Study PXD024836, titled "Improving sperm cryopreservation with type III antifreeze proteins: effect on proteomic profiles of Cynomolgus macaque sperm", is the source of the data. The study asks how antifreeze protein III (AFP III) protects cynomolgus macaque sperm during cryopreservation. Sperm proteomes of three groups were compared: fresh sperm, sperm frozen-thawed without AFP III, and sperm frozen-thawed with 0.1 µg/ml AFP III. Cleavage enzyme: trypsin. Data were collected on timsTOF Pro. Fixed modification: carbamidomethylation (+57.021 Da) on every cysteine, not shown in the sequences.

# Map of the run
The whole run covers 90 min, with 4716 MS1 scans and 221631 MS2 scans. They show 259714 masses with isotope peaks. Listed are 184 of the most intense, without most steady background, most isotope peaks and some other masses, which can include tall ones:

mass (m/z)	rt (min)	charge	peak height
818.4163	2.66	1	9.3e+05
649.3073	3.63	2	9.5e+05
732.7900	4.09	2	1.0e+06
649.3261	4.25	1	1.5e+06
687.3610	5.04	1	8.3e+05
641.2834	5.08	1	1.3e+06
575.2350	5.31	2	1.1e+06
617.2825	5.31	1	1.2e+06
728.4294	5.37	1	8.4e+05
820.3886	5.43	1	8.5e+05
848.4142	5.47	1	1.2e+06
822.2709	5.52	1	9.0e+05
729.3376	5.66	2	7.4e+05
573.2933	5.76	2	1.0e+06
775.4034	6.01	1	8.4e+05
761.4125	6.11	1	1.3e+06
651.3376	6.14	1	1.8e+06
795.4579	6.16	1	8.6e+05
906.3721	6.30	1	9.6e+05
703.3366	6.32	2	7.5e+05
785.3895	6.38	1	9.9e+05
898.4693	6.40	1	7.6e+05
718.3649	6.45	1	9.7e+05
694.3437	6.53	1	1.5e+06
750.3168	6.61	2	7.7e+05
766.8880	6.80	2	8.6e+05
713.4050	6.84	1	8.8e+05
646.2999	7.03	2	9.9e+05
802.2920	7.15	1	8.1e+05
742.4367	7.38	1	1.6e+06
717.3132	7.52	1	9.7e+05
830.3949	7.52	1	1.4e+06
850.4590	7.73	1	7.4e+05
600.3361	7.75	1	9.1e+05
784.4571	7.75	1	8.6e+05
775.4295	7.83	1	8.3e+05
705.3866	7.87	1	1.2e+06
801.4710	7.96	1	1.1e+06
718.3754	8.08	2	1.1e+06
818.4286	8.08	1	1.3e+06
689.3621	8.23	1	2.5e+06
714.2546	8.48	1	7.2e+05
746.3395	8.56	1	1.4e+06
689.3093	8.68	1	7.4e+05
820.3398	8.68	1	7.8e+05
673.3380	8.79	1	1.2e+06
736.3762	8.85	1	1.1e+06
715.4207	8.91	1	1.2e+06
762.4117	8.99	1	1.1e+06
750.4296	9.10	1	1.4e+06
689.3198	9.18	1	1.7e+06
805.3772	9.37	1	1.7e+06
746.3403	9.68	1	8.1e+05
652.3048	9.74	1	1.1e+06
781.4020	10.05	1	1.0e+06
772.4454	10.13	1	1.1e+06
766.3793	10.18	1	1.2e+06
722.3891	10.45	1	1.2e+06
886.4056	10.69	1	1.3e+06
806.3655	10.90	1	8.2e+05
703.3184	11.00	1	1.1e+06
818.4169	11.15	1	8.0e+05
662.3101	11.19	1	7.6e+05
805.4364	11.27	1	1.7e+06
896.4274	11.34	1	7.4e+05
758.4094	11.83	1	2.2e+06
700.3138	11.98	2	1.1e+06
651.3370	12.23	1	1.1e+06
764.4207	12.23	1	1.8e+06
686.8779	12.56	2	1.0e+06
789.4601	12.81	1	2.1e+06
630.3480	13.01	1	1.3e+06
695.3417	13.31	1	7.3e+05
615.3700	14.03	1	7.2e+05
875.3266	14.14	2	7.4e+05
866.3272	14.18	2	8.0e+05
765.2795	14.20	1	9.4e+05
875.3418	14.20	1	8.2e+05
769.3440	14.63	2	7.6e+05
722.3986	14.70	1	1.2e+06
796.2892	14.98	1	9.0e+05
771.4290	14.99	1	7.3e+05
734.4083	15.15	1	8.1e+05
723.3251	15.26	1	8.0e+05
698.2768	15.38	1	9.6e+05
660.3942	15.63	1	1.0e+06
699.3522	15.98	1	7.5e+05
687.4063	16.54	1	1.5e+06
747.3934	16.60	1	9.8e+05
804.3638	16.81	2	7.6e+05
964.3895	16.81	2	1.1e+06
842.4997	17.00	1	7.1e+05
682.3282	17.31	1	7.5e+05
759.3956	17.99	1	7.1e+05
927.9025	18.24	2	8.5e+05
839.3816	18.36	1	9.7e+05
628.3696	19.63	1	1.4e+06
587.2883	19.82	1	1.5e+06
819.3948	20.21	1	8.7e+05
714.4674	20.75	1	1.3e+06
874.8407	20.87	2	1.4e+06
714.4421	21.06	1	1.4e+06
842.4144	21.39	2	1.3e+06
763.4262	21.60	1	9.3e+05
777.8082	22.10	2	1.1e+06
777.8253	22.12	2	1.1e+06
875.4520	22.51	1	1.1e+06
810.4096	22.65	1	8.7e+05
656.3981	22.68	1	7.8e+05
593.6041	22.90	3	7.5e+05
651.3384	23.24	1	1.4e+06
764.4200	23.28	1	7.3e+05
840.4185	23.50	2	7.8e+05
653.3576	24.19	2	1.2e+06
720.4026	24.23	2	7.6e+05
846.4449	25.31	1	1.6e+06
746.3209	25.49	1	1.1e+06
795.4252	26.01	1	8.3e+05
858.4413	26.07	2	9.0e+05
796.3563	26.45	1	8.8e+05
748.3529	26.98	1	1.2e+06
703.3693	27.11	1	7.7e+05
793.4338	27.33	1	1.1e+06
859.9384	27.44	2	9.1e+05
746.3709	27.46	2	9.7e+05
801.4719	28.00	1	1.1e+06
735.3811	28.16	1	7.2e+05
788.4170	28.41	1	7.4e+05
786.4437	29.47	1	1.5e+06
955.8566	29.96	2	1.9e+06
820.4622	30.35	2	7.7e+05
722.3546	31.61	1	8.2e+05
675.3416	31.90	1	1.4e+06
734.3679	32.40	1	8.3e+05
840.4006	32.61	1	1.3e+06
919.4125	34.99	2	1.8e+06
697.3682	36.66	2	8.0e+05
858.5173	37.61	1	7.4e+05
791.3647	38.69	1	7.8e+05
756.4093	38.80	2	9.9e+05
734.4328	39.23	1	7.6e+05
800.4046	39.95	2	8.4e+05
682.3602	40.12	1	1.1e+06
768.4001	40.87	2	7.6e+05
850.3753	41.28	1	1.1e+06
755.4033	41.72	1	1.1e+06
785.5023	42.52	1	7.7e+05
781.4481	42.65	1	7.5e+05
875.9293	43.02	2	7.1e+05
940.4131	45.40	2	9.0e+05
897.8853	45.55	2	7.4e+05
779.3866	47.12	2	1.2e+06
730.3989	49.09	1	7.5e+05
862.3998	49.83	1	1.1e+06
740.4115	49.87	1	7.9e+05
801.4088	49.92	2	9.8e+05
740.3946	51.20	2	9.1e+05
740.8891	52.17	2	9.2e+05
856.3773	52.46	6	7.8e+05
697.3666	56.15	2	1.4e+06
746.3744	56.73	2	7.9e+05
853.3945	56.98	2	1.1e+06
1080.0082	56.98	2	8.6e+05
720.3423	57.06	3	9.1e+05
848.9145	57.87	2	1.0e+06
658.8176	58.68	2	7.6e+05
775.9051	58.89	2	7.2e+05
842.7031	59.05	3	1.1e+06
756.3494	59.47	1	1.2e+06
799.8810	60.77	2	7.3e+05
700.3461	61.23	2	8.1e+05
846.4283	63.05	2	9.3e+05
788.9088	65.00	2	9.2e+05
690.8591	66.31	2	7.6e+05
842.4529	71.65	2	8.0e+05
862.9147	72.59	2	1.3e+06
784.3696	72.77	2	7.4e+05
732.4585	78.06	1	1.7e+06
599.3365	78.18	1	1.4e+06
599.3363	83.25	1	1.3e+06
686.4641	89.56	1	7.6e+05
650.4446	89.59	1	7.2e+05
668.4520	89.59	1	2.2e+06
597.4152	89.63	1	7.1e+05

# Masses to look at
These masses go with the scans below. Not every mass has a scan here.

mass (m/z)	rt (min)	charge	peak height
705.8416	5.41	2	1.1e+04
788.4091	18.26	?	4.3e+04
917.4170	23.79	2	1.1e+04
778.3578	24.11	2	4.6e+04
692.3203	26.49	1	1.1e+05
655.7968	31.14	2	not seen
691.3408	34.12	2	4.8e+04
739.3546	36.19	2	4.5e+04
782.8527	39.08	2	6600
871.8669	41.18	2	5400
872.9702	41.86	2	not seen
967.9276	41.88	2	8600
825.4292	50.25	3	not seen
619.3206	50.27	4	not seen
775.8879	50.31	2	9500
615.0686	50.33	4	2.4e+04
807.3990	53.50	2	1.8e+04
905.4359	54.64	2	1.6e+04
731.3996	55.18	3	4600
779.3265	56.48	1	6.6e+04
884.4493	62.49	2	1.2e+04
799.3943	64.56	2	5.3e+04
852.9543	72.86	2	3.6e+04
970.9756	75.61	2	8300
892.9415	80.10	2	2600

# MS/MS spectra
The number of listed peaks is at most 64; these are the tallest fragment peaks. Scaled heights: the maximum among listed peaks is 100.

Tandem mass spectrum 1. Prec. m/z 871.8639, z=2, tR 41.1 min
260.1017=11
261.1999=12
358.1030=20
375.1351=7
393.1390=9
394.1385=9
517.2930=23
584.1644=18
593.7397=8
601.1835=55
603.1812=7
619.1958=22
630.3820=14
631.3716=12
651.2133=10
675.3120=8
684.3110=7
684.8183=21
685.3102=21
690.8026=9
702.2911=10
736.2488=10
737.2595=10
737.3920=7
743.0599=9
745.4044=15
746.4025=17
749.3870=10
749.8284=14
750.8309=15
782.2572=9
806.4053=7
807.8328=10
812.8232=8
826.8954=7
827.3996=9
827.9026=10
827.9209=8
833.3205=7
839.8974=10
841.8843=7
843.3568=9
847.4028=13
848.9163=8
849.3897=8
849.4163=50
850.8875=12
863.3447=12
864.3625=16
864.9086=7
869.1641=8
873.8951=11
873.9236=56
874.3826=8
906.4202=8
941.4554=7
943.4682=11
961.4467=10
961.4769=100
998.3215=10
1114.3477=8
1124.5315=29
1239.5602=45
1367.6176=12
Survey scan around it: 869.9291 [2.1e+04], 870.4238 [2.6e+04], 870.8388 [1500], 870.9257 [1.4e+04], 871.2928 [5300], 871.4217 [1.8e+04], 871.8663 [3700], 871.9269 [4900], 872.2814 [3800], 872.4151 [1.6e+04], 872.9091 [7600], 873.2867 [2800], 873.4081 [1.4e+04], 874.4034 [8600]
Putative peptide: EDMQDYSEDLQEIK
ID confidence: near certain
Fragment annotation:
| m/z | ion |
|---|---|
| 961.48 | y(8) |
| 601.18 | b(5)-H2O |
| 1239.56 | y(10) |
| 1124.53 | y(9) |
| 517.29 | y(4) |
| 619.20 | b(5) |
| 358.10 | b(3)-H2O |
| 745.40 | y(6) |
| 749.83 | y(12)++ |
| 630.38 | y(5) |
| 863.34 | precursor-NH3++ |
| 1367.62 | y(11) |
| 943.47 | y(8)-H2O |
| 260.10 | internal-MQ |
| 998.32 | b(8) |
| 782.26 | b(6) |
| 675.31 | y(11)-H2O++ |
| 684.31 | y(11)++ |

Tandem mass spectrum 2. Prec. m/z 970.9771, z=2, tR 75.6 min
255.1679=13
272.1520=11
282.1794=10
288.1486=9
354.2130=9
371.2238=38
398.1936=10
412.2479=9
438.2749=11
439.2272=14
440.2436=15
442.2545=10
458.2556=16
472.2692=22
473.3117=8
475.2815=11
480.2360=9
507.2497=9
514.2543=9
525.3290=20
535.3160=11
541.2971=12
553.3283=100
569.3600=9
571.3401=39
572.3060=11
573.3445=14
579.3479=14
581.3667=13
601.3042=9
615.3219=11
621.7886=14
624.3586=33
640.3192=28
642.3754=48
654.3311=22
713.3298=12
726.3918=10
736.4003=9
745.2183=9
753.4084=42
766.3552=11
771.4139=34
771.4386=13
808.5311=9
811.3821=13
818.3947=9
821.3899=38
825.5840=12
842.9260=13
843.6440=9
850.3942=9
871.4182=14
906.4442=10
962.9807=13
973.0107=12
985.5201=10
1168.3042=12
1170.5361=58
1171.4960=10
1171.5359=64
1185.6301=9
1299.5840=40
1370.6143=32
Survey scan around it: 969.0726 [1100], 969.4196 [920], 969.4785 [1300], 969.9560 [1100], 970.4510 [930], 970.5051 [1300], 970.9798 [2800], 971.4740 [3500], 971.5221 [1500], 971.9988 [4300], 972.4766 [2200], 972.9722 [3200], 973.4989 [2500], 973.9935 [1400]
Putative peptide: SLVASLAEPDFVMTDFAK
ID confidence: very likely
Fragment annotation:
| m/z | ion |
|---|---|
| 553.33 | b(6)-H2O |
| 1171.54 | y(10) iso1 |
| 1170.54 | y(10) |
| 642.38 | b(7) |
| 753.41 | b(8)-H2O |
| 1299.58 | y(11) |
| 571.34 | b(6) |
| 821.39 | y(15)++ |
| 371.22 | b(4) |
| 771.41 | b(8) |
| 624.36 | b(7)-H2O |
| 1370.61 | y(12) |
| 458.26 | b(5) |
| 440.24 | b(5)-H2O |
| 811.38 | y(7) |
| 282.18 | b(3)-H2O |
| 480.24 | y(4) |

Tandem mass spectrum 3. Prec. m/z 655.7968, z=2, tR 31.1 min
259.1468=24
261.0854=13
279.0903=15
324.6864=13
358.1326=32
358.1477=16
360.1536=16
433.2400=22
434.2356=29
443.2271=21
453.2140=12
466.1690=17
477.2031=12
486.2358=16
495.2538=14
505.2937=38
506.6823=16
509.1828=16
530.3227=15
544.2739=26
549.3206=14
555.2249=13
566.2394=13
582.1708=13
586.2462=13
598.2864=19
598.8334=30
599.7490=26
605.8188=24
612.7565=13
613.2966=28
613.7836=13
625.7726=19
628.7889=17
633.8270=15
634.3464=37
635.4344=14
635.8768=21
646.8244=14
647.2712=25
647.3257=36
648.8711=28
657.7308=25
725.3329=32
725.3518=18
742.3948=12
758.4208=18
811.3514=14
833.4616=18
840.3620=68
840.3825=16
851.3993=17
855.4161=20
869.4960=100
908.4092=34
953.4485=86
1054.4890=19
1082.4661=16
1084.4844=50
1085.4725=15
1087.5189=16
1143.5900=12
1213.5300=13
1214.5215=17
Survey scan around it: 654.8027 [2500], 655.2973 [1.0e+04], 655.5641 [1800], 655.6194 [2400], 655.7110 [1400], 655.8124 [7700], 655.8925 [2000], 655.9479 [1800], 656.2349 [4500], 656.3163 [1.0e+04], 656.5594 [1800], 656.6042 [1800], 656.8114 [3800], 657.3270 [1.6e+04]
Putative peptide: PEMIDYEGTQK
ID confidence: near certain
Fragment annotation:
| m/z | ion |
|---|---|
| 953.45 | y(8) |
| 1084.48 | y(9) |
| 544.27 | y(5)-H2O |
| 433.24 | y(4) |
| 725.35 | y(6) |
| 358.15 | b(3) |
| 840.38 | y(7) |
| 586.25 | b(5) |
| 1213.53 | y(10) |
| 453.21 | b(4)-H2O |

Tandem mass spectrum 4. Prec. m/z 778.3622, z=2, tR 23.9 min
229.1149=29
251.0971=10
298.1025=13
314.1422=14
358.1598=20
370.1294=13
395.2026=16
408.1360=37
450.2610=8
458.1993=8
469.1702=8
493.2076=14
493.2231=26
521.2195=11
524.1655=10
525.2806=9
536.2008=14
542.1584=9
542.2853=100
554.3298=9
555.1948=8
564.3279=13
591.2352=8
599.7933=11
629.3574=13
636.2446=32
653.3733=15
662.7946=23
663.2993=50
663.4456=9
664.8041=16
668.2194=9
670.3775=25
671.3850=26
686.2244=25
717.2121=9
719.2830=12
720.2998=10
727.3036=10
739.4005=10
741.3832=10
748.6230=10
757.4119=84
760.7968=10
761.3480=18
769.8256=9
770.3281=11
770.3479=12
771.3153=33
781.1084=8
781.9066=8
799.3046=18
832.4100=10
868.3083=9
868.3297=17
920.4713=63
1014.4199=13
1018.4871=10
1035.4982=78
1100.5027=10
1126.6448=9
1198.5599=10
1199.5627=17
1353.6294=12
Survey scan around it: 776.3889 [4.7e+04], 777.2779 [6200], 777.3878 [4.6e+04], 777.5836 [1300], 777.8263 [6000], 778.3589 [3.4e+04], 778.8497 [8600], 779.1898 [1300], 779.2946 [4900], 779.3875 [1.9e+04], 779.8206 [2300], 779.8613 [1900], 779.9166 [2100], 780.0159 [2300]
Putative peptide: IDEYDYSKPIQGQ
ID confidence: near certain
Fragment annotation:
| m/z | ion |
|---|---|
| 542.29 | y(5) |
| 757.41 | y(7) |
| 1035.50 | y(9) |
| 920.47 | y(8) |
| 408.14 | internal-DEY |
| 771.32 | a(6) |
| 636.24 | b(5) |
| 229.11 | b(2) |
| 493.22 | a(4) |
| 670.38 | y(6) |
| 358.16 | b(3) |
| 799.30 | b(6) |
| 868.33 | b(7)-H2O |
| 314.14 | y(3)-H2O |
| 1014.42 | b(8) |
| 521.22 | b(4) |
| 739.40 | y(7)-H2O |
| 1198.56 | y(10) |

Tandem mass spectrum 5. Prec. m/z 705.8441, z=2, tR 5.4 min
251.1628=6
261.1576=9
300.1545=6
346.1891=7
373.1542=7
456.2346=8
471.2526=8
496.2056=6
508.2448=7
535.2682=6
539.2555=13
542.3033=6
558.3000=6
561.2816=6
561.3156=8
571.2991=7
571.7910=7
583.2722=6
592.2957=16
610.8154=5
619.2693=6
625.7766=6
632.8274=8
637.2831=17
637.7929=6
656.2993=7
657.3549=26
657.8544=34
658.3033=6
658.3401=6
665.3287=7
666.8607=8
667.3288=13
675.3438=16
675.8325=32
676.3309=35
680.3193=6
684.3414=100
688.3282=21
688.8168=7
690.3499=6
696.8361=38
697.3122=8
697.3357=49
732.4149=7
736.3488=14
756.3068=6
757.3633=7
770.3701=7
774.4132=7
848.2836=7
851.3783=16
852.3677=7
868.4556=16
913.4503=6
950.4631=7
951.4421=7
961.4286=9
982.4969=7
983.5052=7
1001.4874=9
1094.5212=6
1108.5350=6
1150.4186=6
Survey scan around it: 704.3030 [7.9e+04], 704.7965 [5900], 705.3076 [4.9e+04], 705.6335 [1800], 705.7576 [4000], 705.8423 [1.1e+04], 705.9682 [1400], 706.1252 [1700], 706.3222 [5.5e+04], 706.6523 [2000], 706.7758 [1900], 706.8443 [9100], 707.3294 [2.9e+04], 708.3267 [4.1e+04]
Putative peptide: EVAEAHVDQK[+43.0058]NK
ID confidence: very likely
Fragment annotation:
| m/z | ion |
|---|---|
| 697.34 | precursor-NH3++ |
| 696.84 | precursor-H2O++ |
| 637.28 | b(6) |
| 675.34 | y(5) |
| 851.38 | b(8) |
| 736.35 | b(7) |
| 961.43 | b(9)-H2O |
| 261.16 | y(2) |
| 632.83 | y(11)-NH3++ |
| 456.23 | y(7)++ |
| 983.51 | y(8) iso1 |
| 774.41 | y(6) |
| 982.50 | y(8) |
| 757.36 | y(6)-NH3 |
| 300.15 | b(3) |
| 619.27 | b(6)-H2O |
| 658.30 | y(5)-NH3 |
| 1094.52 | y(9)-NH3 |
| 542.30 | y(4)-H2O |
| 583.27 | y(10)-NH3++ |

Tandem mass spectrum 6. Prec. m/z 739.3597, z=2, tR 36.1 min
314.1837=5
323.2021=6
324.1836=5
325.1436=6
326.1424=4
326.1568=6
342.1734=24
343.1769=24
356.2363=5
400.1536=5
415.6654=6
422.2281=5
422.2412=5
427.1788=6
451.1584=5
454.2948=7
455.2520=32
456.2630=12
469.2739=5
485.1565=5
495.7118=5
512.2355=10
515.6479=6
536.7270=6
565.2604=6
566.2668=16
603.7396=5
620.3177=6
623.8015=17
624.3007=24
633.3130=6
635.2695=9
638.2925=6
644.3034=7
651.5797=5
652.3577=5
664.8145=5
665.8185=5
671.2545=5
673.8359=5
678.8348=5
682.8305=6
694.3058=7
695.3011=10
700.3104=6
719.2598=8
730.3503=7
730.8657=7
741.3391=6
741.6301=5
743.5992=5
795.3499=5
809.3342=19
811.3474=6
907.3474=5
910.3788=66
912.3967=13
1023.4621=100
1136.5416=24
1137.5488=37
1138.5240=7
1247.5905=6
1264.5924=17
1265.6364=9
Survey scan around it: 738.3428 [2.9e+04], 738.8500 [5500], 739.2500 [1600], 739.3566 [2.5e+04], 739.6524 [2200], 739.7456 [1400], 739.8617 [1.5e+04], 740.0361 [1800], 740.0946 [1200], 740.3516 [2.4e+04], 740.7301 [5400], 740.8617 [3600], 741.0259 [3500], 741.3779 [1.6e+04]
Putative peptide: NVQILTDEQFDR
ID confidence: near certain
Fragment annotation:
| m/z | ion |
|---|---|
| 1023.46 | y(8) |
| 910.38 | y(7) |
| 455.25 | b(4) |
| 1136.54 | y(9) |
| 624.30 | y(10)-H2O++ iso1 |
| 342.17 | b(3) |
| 809.33 | y(6) |
| 1264.59 | y(10) |
| 623.80 | y(10)-H2O++ |
| 512.24 | y(8)++ |
| 454.29 | internal-VQIL |
| 694.31 | y(5) |
| 730.35 | precursor-H2O++ |
| 565.26 | y(4) |
| 325.14 | b(3)-NH3 |
| 652.36 | b(6)-NH3 |

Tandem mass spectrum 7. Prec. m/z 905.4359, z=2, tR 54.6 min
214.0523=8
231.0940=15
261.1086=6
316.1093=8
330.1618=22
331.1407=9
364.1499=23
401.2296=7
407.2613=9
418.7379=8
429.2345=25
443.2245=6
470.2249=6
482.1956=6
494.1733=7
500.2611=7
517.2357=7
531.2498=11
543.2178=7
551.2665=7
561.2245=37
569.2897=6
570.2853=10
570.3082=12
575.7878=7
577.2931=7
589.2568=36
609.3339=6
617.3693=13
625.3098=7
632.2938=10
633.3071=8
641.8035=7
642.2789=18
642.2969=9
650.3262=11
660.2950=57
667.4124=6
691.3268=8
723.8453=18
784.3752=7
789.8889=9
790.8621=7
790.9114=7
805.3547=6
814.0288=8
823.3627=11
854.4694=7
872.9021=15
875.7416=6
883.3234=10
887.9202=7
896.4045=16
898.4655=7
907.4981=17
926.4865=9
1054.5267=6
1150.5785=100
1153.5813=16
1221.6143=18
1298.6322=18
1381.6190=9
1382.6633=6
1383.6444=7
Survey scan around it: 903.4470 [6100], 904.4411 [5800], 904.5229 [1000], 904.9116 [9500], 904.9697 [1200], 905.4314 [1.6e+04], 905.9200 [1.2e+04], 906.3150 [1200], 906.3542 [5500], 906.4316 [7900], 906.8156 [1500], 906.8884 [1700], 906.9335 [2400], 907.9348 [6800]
Putative peptide: TEVVCAPPTAYIDFAR
ID confidence: likely
Fragment annotation:
| m/z | ion |
|---|---|
| 1150.58 | y(10) |
| 660.30 | b(6) |
| 589.26 | b(5) |
| 429.23 | b(4) |
| 330.16 | b(3) |
| 1221.61 | y(11) |
| 231.09 | b(2) |
| 642.30 | b(6)-H2O |
| 1381.62 | y(12) |
| 331.14 | internal-VCA |
| 691.33 | y(12)++ |
| 575.79 | y(10)++ |
| 784.38 | y(6) |
| 470.22 | y(8)-NH3++ |

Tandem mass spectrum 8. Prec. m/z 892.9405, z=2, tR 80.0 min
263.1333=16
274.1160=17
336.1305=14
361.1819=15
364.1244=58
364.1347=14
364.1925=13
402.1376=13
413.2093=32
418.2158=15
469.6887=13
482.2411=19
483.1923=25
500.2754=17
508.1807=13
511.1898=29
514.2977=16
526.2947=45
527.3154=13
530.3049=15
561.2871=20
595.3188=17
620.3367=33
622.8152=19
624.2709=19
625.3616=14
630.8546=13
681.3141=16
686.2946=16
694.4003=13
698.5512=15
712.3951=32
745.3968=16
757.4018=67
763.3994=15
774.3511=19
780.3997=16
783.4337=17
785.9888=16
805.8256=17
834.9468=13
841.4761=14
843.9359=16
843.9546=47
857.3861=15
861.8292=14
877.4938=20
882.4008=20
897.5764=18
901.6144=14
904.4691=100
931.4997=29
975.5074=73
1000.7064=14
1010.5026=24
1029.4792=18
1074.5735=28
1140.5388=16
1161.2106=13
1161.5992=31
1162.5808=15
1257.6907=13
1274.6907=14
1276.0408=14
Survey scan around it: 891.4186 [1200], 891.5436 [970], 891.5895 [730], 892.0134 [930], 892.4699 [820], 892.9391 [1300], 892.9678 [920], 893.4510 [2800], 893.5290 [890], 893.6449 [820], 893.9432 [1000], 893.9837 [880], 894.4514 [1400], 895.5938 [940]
Putative peptide: S[+79.9663]PVFLSVAFPVEDVAK
ID confidence: very likely
Fragment annotation:
| m/z | ion |
|---|---|
| 904.47 | y(8) |
| 975.51 | y(9) |
| 757.40 | y(7) |
| 364.12 | b(3) |
| 843.95 | precursor-H3PO4++ |
| 526.29 | b(5)-H3PO4 |
| 413.21 | b(4)-H3PO4 |
| 712.40 | b(7)-H3PO4 |
| 1161.60 | y(11) |
| 511.19 | b(4) |
| 1074.57 | y(10) |
| 483.19 | a(4) |
| 561.29 | y(5) |
| 624.27 | b(5) |
| 783.43 | b(8)-H3PO4 |
| 336.13 | a(3) |
| 1274.69 | y(12) |

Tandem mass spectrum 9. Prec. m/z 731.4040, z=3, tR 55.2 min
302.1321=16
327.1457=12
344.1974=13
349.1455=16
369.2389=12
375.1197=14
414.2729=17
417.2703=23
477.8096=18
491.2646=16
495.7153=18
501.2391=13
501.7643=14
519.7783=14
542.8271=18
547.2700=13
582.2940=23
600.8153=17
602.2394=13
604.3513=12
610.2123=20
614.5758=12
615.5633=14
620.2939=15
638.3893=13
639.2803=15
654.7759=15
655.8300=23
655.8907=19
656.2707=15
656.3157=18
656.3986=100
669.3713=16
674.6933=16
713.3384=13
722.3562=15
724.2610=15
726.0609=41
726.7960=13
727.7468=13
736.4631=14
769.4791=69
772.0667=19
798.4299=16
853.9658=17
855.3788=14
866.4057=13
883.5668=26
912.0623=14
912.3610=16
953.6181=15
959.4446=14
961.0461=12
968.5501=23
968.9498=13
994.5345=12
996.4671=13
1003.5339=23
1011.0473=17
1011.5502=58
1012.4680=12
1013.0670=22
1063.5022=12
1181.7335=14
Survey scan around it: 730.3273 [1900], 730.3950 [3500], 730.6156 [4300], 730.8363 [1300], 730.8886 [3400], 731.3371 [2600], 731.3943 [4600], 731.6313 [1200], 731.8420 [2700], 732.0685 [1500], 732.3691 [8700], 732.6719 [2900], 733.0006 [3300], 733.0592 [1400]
Putative peptide: GISNFNHLQVEAILNKPGLK
ID confidence: toss-up
Fragment annotation:
| m/z | ion |
|---|---|
| 656.40 | y(6) |
| 769.48 | y(7) |
| 1011.55 | y(18)++ |
| 655.83 | b(12)++ |
| 414.27 | y(4) |
| 953.62 | y(9) |
| 1181.73 | y(11) |
| 547.27 | b(10)-NH3++ |
| 866.41 | b(8)-NH3 |
| 501.24 | b(5)-H2O |

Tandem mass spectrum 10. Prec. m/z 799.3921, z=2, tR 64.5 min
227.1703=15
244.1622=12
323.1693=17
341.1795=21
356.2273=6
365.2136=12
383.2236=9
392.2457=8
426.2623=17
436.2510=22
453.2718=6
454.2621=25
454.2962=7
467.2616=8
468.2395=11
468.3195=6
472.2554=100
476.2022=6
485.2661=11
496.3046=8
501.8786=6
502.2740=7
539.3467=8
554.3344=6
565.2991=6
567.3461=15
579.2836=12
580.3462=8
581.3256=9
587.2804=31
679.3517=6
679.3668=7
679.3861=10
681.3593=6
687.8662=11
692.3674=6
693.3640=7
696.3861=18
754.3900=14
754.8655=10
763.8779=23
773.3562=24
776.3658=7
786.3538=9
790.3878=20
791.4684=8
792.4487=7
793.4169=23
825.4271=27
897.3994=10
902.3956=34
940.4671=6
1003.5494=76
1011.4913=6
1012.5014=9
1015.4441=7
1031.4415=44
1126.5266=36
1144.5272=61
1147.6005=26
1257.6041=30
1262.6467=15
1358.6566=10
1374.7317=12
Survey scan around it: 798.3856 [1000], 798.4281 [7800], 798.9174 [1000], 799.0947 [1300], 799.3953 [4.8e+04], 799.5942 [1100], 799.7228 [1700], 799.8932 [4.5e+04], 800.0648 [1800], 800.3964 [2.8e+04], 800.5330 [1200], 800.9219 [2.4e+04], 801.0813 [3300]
Putative peptide: APATLLEEWDPMPK
ID confidence: near certain
Fragment annotation:
| m/z | ion |
|---|---|
| 472.26 | y(4) |
| 1144.53 | y(9) |
| 1031.44 | y(8) |
| 1126.53 | b(10) |
| 902.40 | y(7) |
| 587.28 | y(5) |
| 1257.60 | y(10) |
| 825.43 | b(8) |
| 454.26 | b(5) |
| 773.36 | y(6) |
| 763.88 | y(13)++ |
| 436.25 | b(5)-H2O |
| 341.18 | b(4) |
| 790.39 | precursor-H2O++ |
| 696.39 | b(7) |
| 323.17 | b(4)-H2O |
| 567.35 | b(6) |
| 244.16 | y(2) |
| 754.87 | y(13)-H2O++ |
| 1358.66 | y(11) |
| 383.22 | internal-PATL |
| 496.30 | internal-PATLL |
| 539.35 | a(6) |

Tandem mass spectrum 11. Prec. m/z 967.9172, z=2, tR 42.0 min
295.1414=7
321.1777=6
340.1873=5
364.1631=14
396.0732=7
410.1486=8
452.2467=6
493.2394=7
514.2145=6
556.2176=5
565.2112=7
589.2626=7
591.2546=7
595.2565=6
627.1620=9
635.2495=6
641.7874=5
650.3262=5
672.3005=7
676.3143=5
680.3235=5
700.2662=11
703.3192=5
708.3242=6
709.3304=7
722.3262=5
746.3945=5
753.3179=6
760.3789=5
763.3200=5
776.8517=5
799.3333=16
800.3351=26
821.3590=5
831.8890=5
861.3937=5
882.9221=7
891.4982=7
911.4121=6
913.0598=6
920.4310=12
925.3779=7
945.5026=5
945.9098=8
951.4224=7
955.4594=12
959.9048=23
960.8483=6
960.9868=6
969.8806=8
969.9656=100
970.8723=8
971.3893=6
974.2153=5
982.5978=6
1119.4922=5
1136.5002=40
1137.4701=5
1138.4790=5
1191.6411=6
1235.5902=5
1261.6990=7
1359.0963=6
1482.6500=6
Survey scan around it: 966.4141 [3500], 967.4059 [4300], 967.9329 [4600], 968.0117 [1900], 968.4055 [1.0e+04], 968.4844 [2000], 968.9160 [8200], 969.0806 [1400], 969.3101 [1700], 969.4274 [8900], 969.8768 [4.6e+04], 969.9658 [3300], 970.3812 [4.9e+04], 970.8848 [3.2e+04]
Putative peptide: FFSASCVPCADQSSFPK
ID confidence: likely
Fragment annotation:
| m/z | ion |
|---|---|
| 1136.50 | y(10) |
| 799.33 | b(7) |
| 364.16 | b(3)-H2O |
| 700.27 | b(6) |
| 295.14 | b(2) |
| 1482.65 | y(13) |
| 861.39 | y(8)-H2O |
| 1235.59 | y(11) |
| 676.31 | y(6)-NH3 |
| 1119.49 | y(10)-NH3 |

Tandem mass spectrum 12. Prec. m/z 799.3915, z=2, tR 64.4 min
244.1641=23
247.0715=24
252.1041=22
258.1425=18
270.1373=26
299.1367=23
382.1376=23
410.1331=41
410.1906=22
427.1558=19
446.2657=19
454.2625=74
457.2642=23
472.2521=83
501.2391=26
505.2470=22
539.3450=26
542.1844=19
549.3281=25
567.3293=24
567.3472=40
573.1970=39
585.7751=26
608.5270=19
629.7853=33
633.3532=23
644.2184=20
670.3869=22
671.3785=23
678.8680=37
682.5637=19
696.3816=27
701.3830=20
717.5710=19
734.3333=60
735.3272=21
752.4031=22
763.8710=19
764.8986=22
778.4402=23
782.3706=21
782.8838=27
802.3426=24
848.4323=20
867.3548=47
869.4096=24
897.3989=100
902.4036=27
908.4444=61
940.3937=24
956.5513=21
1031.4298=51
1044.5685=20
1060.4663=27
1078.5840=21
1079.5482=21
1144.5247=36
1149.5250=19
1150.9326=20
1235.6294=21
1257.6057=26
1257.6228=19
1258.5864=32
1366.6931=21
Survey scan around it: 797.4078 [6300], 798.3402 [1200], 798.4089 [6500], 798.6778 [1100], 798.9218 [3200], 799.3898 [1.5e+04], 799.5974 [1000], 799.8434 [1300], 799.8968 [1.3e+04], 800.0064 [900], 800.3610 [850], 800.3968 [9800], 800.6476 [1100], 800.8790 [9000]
The same precursor as scan 10 and at about the same time. Shared peaks include that scan's b(7), y(2), y(4), y(7), y(8), y(9), y(10) and y(13)++.
Putative peptide: APATLLEEWDPMPK
ID confidence: near certain
Fragment annotation:
| m/z | ion |
|---|---|
| 472.25 | y(4) |
| 454.26 | b(5) |
| 1031.43 | y(8) |
| 567.35 | b(6) |
| 1144.52 | y(9) |
| 696.38 | b(7) |
| 902.40 | y(7) |
| 549.33 | b(6)-H2O |
| 457.26 | internal-TLLE |
| 244.16 | y(2) |
| 763.87 | y(13)++ |
| 1257.62 | y(10) |

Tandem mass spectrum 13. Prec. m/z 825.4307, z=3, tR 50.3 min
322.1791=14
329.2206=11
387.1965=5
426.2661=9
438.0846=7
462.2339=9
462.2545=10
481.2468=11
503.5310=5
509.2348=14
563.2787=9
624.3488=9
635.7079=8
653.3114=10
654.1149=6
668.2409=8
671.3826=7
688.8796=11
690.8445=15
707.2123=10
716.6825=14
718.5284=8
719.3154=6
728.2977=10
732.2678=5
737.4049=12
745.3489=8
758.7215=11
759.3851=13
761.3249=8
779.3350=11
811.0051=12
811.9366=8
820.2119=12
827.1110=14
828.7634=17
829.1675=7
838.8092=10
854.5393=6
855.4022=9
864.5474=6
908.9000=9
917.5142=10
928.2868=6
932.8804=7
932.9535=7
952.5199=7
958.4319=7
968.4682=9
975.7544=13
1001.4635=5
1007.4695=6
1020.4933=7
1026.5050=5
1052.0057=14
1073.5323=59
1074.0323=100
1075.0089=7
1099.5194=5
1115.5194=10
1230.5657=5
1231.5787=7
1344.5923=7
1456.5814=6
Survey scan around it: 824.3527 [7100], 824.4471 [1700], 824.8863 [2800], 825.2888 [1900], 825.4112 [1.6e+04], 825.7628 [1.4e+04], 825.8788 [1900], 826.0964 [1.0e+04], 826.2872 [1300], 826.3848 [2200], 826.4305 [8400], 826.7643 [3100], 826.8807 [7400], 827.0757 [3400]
Putative peptide: SLKPLARPPGLDMPFSNTTEFR
ID confidence: very likely
Fragment annotation:
| m/z | ion |
|---|---|
| 1074.03 | y(19)++ iso1 |
| 1073.53 | y(19)++ |
| 737.40 | b(14)++ |
| 329.22 | b(3) |
| 688.88 | b(13)++ |
| 758.72 | y(20)+++ |
| 653.31 | y(5) |
| 426.27 | b(4) |
| 968.47 | y(17)++ |
| 932.95 | y(16)++ |
| 1344.59 | y(11) |
| 1001.46 | y(8) |

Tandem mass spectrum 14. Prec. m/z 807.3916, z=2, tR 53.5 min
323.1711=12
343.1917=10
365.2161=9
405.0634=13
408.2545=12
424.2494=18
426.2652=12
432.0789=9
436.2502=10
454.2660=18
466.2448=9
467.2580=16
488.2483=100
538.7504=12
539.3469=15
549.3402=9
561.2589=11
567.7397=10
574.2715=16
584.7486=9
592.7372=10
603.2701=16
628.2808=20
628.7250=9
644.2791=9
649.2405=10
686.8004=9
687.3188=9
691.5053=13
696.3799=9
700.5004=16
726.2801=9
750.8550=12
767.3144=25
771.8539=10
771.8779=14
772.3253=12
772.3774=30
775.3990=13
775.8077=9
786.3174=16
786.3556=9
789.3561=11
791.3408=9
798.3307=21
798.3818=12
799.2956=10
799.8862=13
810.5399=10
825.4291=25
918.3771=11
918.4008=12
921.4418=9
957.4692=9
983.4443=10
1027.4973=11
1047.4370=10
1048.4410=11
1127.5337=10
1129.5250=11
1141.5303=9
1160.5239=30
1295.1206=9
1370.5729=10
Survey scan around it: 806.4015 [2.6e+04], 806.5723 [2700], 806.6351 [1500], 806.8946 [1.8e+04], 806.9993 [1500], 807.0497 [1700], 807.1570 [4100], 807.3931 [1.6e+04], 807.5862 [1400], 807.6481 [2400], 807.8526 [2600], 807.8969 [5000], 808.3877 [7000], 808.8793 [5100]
Relative to scan 10, this peptide measures about 16.00 Da heavier. Recurring here: scan 10's b(5), b(7) and b(8). Moved by the same mass: scan 10's y(4) to 488.25, y(5) to 603.27, y(6) to 789.36, y(7) to 918.40, y(8) to 1047.44.
Putative peptide: APATLLEEWDPM[+15.9949]PK
ID confidence: near certain
Fragment annotation:
| m/z | ion |
|---|---|
| 488.25 | y(4) |
| 1160.52 | y(9) |
| 825.43 | b(8) |
| 424.25 | y(4)-CH4SO |
| 454.27 | b(5) |
| 603.27 | y(5) |
| 771.88 | y(13)++ |
| 775.40 | precursor-CH4SO++ |
| 323.17 | b(4)-H2O |
| 798.38 | precursor-H2O++ |
| 918.40 | y(7) |
| 426.27 | a(5) |
| 772.33 | y(6)-NH3 |
| 1048.44 | y(8) iso1 |
| 789.36 | y(6) |
| 436.25 | b(5)-H2O |
| 1047.44 | y(8) |
| 983.44 | y(8)-CH4SO |
| 696.38 | b(7) |
| 549.34 | b(6)-H2O |

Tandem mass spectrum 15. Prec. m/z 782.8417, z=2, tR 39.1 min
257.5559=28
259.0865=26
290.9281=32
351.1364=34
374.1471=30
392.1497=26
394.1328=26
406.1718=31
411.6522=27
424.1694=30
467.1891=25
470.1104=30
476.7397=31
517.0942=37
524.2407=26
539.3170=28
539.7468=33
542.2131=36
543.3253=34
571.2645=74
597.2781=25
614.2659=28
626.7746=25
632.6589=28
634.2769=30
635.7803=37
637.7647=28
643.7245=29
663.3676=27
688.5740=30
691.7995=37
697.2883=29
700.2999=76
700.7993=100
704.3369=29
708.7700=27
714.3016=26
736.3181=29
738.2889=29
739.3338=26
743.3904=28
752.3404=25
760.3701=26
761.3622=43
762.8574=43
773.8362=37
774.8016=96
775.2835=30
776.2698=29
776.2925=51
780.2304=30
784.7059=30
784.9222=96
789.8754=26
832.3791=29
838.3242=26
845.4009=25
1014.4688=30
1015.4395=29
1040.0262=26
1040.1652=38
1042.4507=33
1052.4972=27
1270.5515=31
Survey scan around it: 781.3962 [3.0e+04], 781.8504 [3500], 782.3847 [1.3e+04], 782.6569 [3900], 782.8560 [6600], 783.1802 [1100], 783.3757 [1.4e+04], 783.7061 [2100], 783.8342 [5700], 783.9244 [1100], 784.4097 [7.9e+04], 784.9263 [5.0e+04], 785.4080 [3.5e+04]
Putative peptide: GSGGTAEHPFTVEEF
ID confidence: toss-up
Fragment annotation:
| m/z | ion |
|---|---|
| 700.80 | b(14)++ iso1 |
| 700.30 | b(14)++ |
| 571.26 | b(12)++ |
| 635.78 | b(13)++ |
| 773.84 | precursor-H2O++ |
| 542.21 | b(7)-H2O |
| 1042.45 | b(11) |
| 1270.55 | b(13) |
| 424.17 | y(3) |
| 697.29 | b(8) |
| 626.77 | b(13)-H2O++ |

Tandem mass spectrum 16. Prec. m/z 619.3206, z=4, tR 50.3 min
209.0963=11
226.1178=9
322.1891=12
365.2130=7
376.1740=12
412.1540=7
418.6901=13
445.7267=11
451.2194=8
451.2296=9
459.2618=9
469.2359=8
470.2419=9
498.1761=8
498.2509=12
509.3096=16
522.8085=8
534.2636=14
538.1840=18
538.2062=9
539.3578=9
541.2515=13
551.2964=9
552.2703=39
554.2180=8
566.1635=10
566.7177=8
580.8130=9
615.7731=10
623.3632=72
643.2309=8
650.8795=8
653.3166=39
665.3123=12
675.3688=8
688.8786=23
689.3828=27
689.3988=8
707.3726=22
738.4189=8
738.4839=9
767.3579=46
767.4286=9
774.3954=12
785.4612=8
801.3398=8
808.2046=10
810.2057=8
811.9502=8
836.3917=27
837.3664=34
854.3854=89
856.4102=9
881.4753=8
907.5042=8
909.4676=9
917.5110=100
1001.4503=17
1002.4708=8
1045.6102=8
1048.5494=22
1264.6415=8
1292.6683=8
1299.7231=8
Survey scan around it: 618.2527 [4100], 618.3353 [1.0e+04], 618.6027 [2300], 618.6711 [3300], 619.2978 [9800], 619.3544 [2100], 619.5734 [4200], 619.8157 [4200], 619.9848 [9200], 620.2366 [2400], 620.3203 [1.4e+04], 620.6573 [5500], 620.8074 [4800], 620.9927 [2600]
The same neutral mass as scan 13, at another charge and at about the same time. The peaks in common include scan 13's b(13)++, y(5) and y(8).
Putative peptide: SLKPLARPPGLDMPFSNTTEFR
ID confidence: near certain
Fragment annotation:
| m/z | ion |
|---|---|
| 854.39 | y(7) |
| 623.36 | b(12)++ |
| 767.36 | y(6) |
| 552.27 | y(4) |
| 653.32 | y(5) |
| 837.37 | y(7)-NH3 |
| 836.39 | y(7)-H2O |
| 689.38 | b(13)++ iso1 |
| 688.88 | b(13)++ |
| 1001.45 | y(8) |
| 509.31 | b(10)++ |
| 534.26 | y(4)-H2O |
| 541.25 | y(9)-NH3++ |
| 418.69 | y(7)-H2O++ |
| 322.19 | y(2) |
| 539.36 | b(5) |
| 451.23 | y(3) |
| 226.12 | y(3)++ |
| 675.37 | b(19)+++ |
| 365.21 | internal-PPGL |

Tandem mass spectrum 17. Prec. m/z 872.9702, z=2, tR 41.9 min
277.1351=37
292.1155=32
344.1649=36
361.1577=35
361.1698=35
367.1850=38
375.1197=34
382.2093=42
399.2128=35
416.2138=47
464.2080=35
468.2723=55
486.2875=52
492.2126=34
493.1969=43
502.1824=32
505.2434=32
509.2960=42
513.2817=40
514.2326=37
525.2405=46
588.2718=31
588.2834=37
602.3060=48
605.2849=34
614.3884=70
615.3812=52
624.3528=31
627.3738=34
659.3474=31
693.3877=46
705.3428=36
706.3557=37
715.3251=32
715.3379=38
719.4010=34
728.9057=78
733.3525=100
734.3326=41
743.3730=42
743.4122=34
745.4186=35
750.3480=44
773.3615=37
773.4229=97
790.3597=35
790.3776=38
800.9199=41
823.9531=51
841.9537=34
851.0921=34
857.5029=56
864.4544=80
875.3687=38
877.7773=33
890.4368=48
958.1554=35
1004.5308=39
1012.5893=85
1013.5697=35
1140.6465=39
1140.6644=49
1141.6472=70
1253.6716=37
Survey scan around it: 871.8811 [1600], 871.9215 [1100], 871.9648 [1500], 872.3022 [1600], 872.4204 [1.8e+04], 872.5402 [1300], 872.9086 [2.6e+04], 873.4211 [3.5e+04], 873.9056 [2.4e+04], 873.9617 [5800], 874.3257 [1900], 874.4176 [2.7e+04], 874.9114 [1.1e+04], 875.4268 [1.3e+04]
Putative peptide: TTSAMLQGVLEKPLEK
ID confidence: likely
Fragment annotation:
| m/z | ion |
|---|---|
| 733.35 | b(7) |
| 1012.59 | y(9) |
| 864.45 | precursor-NH3++ |
| 614.39 | y(5) |
| 468.27 | y(4)-H2O |
| 486.29 | y(4) |
| 1140.66 | y(10) |
| 715.34 | b(7)-H2O |
| 790.38 | b(8) |
| 773.36 | b(8)-NH3 |
| 361.17 | b(4) |
| 492.21 | b(5) |
| 605.28 | b(6) |
| 627.37 | y(11)++ |
| 719.40 | y(13)-H2O++ |

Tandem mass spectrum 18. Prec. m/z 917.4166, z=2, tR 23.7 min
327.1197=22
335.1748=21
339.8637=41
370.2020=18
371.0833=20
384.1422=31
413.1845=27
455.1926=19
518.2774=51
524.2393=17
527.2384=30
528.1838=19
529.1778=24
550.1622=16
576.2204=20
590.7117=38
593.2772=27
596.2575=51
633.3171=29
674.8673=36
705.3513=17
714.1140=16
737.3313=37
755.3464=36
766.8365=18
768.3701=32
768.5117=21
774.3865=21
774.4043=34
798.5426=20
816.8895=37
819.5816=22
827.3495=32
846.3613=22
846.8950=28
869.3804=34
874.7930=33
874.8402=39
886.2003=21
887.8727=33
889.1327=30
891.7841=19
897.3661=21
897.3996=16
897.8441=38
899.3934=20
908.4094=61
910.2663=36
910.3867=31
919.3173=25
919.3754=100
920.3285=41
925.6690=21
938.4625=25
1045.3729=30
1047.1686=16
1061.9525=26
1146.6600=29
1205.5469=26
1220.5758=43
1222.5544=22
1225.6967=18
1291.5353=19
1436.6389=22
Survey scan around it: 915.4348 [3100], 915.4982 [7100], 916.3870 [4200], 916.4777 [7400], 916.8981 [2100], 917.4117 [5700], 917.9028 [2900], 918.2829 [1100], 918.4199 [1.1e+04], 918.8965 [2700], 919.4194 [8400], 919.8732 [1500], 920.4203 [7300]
Putative peptide: SGGPVDTGPEYQQELEK
ID confidence: very likely
Fragment annotation:
| m/z | ion |
|---|---|
| 908.41 | precursor-H2O++ |
| 596.26 | b(7)-H2O |
| 518.28 | y(4) |
| 1220.58 | y(10) |
| 816.89 | y(14)++ |
| 774.40 | y(6) |
| 768.37 | y(13)++ |
| 1436.64 | y(12) |
| 897.40 | b(10) |

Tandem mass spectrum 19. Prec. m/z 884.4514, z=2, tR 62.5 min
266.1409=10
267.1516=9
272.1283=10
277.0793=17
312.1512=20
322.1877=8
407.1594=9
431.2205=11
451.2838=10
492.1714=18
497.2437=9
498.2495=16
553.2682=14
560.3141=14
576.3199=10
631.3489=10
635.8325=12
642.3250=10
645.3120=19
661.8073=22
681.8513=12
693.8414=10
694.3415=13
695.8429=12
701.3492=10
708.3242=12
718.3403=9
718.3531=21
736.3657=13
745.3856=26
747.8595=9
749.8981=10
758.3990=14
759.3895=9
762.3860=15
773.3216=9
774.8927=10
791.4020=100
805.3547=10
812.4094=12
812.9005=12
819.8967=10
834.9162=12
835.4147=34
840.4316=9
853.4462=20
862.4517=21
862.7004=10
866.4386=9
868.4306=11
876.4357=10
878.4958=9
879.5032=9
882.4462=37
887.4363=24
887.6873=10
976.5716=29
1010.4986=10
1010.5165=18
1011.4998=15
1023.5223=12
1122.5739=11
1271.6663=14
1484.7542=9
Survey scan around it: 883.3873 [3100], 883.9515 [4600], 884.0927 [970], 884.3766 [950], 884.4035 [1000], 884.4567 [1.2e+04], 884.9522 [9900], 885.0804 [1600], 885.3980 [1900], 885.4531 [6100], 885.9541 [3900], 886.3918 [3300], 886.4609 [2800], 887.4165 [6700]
Putative peptide: VSPVDFLQHQGWGGIK
ID confidence: near certain
Fragment annotation:
| m/z | ion |
|---|---|
| 791.40 | y(14)++ |
| 882.45 | y(8) |
| 745.39 | y(7) |
| 312.15 | internal-PVD |
| 645.31 | b(6) |
| 1010.52 | y(9) |
| 498.25 | b(5) |
| 560.31 | y(5) |
| 758.40 | b(7) |
| 834.92 | y(15)++ |
| 1023.52 | b(9) |
| 635.83 | y(11)++ |
| 868.43 | b(8)-H2O |
| 1484.75 | y(13) |
| 497.24 | y(9)-NH3++ |

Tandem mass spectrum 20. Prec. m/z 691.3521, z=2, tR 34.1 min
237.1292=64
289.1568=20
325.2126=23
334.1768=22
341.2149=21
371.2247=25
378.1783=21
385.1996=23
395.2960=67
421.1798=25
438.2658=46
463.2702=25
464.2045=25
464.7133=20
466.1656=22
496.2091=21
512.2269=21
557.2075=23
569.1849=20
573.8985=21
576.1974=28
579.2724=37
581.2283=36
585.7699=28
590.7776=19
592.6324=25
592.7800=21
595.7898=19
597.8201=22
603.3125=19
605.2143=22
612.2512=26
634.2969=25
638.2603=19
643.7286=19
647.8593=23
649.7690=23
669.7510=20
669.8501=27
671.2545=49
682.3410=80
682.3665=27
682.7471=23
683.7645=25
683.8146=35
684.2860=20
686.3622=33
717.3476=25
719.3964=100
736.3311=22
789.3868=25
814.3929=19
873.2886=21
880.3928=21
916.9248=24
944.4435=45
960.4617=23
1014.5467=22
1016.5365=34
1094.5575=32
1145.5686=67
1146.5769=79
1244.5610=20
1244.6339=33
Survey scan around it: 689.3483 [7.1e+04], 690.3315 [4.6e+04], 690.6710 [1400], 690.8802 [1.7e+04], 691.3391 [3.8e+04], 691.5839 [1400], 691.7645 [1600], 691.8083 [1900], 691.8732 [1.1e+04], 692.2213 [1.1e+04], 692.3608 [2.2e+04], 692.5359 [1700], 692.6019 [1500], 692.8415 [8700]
Putative peptide: TSVSCKPPSPPPK
ID confidence: toss-up
Fragment annotation:
| m/z | ion |
|---|---|
| 719.40 | y(7) |
| 682.34 | precursor-H2O++ |
| 438.27 | y(4) |
| 944.44 | b(9) |
| 1094.56 | y(10) |
| 464.20 | b(9)-NH3++ |
| 341.21 | y(3) |

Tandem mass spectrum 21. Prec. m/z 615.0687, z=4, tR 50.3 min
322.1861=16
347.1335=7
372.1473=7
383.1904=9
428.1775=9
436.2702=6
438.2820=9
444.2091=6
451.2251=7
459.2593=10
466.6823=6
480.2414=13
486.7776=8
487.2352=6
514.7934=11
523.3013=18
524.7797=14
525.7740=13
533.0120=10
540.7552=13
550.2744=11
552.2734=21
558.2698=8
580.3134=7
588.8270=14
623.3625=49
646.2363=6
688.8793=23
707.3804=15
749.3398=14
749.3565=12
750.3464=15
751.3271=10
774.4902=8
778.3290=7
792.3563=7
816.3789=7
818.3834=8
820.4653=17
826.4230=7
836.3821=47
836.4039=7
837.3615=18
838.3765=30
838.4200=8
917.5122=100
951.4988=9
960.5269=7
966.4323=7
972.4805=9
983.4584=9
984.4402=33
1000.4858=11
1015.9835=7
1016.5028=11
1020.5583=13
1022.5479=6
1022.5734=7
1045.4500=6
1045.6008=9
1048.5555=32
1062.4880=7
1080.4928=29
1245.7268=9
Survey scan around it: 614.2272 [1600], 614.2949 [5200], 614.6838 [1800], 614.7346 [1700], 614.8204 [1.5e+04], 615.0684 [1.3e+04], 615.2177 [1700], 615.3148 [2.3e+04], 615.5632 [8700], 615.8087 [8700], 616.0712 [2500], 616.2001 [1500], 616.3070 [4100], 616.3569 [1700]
Putative peptide: SLKPLARPPGLDMPFSN[-17.0265]TTEFR
ID confidence: toss-up
Fragment annotation:
| m/z | ion |
|---|---|
| 623.36 | b(12)++ |
| 984.44 | y(8) |
| 688.88 | b(13)++ |
| 552.27 | y(4) |
| 837.36 | y(7) |
| 322.19 | y(2) |
| 750.35 | y(6) |
| 749.34 | y(13)++ |
| 480.24 | internal-PPGLD |
| 1016.50 | y(18)++ |
| 533.01 | y(19)++++ |
| 438.28 | internal-PLAR |
| 383.19 | internal-PGLD |
| 1245.73 | b(12) |
| 966.43 | y(8)-H2O |
| 451.23 | y(3) |

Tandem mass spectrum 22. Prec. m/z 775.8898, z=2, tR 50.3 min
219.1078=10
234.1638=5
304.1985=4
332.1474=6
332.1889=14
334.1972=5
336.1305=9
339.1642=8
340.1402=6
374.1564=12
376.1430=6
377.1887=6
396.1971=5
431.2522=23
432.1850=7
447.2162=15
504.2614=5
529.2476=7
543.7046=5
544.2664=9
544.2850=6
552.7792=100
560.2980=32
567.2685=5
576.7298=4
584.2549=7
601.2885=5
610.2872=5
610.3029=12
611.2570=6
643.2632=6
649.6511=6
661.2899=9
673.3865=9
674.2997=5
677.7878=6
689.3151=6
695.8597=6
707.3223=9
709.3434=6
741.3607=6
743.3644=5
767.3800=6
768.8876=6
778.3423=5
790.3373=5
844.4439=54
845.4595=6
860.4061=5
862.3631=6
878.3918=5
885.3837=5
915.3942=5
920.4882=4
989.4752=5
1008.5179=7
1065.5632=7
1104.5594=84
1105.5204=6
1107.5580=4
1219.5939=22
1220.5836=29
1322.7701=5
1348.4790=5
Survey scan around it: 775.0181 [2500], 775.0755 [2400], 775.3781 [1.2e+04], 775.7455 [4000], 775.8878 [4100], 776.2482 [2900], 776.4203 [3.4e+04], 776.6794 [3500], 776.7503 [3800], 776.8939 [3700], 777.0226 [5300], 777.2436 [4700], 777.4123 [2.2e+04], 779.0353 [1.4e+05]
Putative peptide: AFLDPYGNLEQVGK
ID confidence: very likely
Fragment annotation:
| m/z | ion |
|---|---|
| 552.78 | y(10)++ |
| 1104.56 | y(10) |
| 844.44 | y(8) |
| 560.30 | y(5) |
| 431.25 | y(4) |
| 1219.59 | y(11) |
| 447.22 | b(4) |
| 332.19 | b(3) |
| 610.30 | y(11)++ |
| 219.11 | b(2) |
| 707.32 | b(6) |
| 673.39 | y(6) |
| 544.27 | y(10)-NH3++ |
| 432.19 | internal-PYGN |
| 767.38 | precursor-NH3++ |
| 544.29 | b(5) |
| 689.32 | b(6)-H2O |
| 504.26 | y(9)++ |
| 860.41 | b(8)-H2O |
| 601.29 | y(11)-H2O++ |
| 878.39 | b(8) |
| 304.20 | a(3) |

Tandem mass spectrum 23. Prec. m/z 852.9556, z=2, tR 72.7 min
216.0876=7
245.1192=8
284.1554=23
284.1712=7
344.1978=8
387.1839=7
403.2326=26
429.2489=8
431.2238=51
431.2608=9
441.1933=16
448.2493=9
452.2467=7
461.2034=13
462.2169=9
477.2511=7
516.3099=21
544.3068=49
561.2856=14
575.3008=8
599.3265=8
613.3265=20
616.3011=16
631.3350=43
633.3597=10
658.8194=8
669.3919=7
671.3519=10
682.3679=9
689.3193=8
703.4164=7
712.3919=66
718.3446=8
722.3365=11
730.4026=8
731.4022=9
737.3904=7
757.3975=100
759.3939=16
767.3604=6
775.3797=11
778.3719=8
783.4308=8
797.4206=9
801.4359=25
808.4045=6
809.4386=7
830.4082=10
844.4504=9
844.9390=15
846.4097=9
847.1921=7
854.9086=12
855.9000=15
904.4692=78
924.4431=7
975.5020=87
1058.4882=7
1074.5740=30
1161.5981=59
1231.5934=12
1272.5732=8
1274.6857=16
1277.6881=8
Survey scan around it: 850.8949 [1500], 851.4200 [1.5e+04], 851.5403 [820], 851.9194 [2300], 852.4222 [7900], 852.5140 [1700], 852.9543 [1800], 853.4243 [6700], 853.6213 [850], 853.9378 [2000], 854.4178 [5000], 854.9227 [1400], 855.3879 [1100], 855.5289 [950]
Relative to scan 8, the neutral mass is about 79.97 Da lighter. Shared peaks include scan 8's y(5), y(7), y(8), y(9), y(10), y(11) and y(12). Shifted by that mass: that scan's b(3) to 284.16, b(4) to 431.22, b(5) to 544.31.
Putative peptide: SPVFLSVAFPVEDVAK
ID confidence: near certain
Fragment annotation:
| m/z | ion |
|---|---|
| 757.40 | y(7) |
| 975.50 | y(9) |
| 904.47 | y(8) |
| 712.39 | b(7)-H2O |
| 1161.60 | y(11) |
| 431.22 | b(4) |
| 544.31 | b(5) |
| 631.34 | b(6) |
| 1074.57 | y(10) |
| 801.44 | b(8) |
| 284.16 | b(3) |
| 516.31 | a(5) |
| 613.33 | b(6)-H2O |
| 441.19 | internal-PVED |
| 1274.69 | y(12) |
| 561.29 | y(5) |
| 844.45 | precursor-NH3++ |
| 730.40 | b(7) |
| 783.43 | b(8)-H2O |
| 809.44 | y(15)++ |

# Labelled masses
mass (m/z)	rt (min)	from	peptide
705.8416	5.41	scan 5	EVAEAHVDQK[+43.0058]NK
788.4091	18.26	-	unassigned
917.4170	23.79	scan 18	SGGPVDTGPEYQQELEK
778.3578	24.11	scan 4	IDEYDYSKPIQGQ
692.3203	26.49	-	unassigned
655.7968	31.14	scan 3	PEMIDYEGTQK
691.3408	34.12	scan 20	TSVSCKPPSPPPK (only a guess)
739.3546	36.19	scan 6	NVQILTDEQFDR
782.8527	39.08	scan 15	GSGGTAEHPFTVEEF (only a guess)
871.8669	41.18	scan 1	EDMQDYSEDLQEIK
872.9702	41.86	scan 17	TTSAMLQGVLEKPLEK (uncertain)
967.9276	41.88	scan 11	FFSASCVPCADQSSFPK (uncertain)
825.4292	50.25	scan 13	SLKPLARPPGLDMPFSNTTEFR
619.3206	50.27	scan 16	SLKPLARPPGLDMPFSNTTEFR
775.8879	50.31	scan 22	AFLDPYGNLEQVGK
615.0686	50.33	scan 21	SLKPLARPPGLDMPFSN[-17.0265]TTEFR (only a guess)
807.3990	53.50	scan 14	APATLLEEWDPM[+15.9949]PK
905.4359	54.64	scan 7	TEVVCAPPTAYIDFAR (uncertain)
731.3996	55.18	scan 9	GISNFNHLQVEAILNKPGLK (only a guess)
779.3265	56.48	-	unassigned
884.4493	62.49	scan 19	VSPVDFLQHQGWGGIK
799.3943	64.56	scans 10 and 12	APATLLEEWDPMPK
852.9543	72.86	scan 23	SPVFLSVAFPVEDVAK
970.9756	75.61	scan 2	SLVASLAEPDFVMTDFAK
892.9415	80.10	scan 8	S[+79.9663]PVFLSVAFPVEDVAK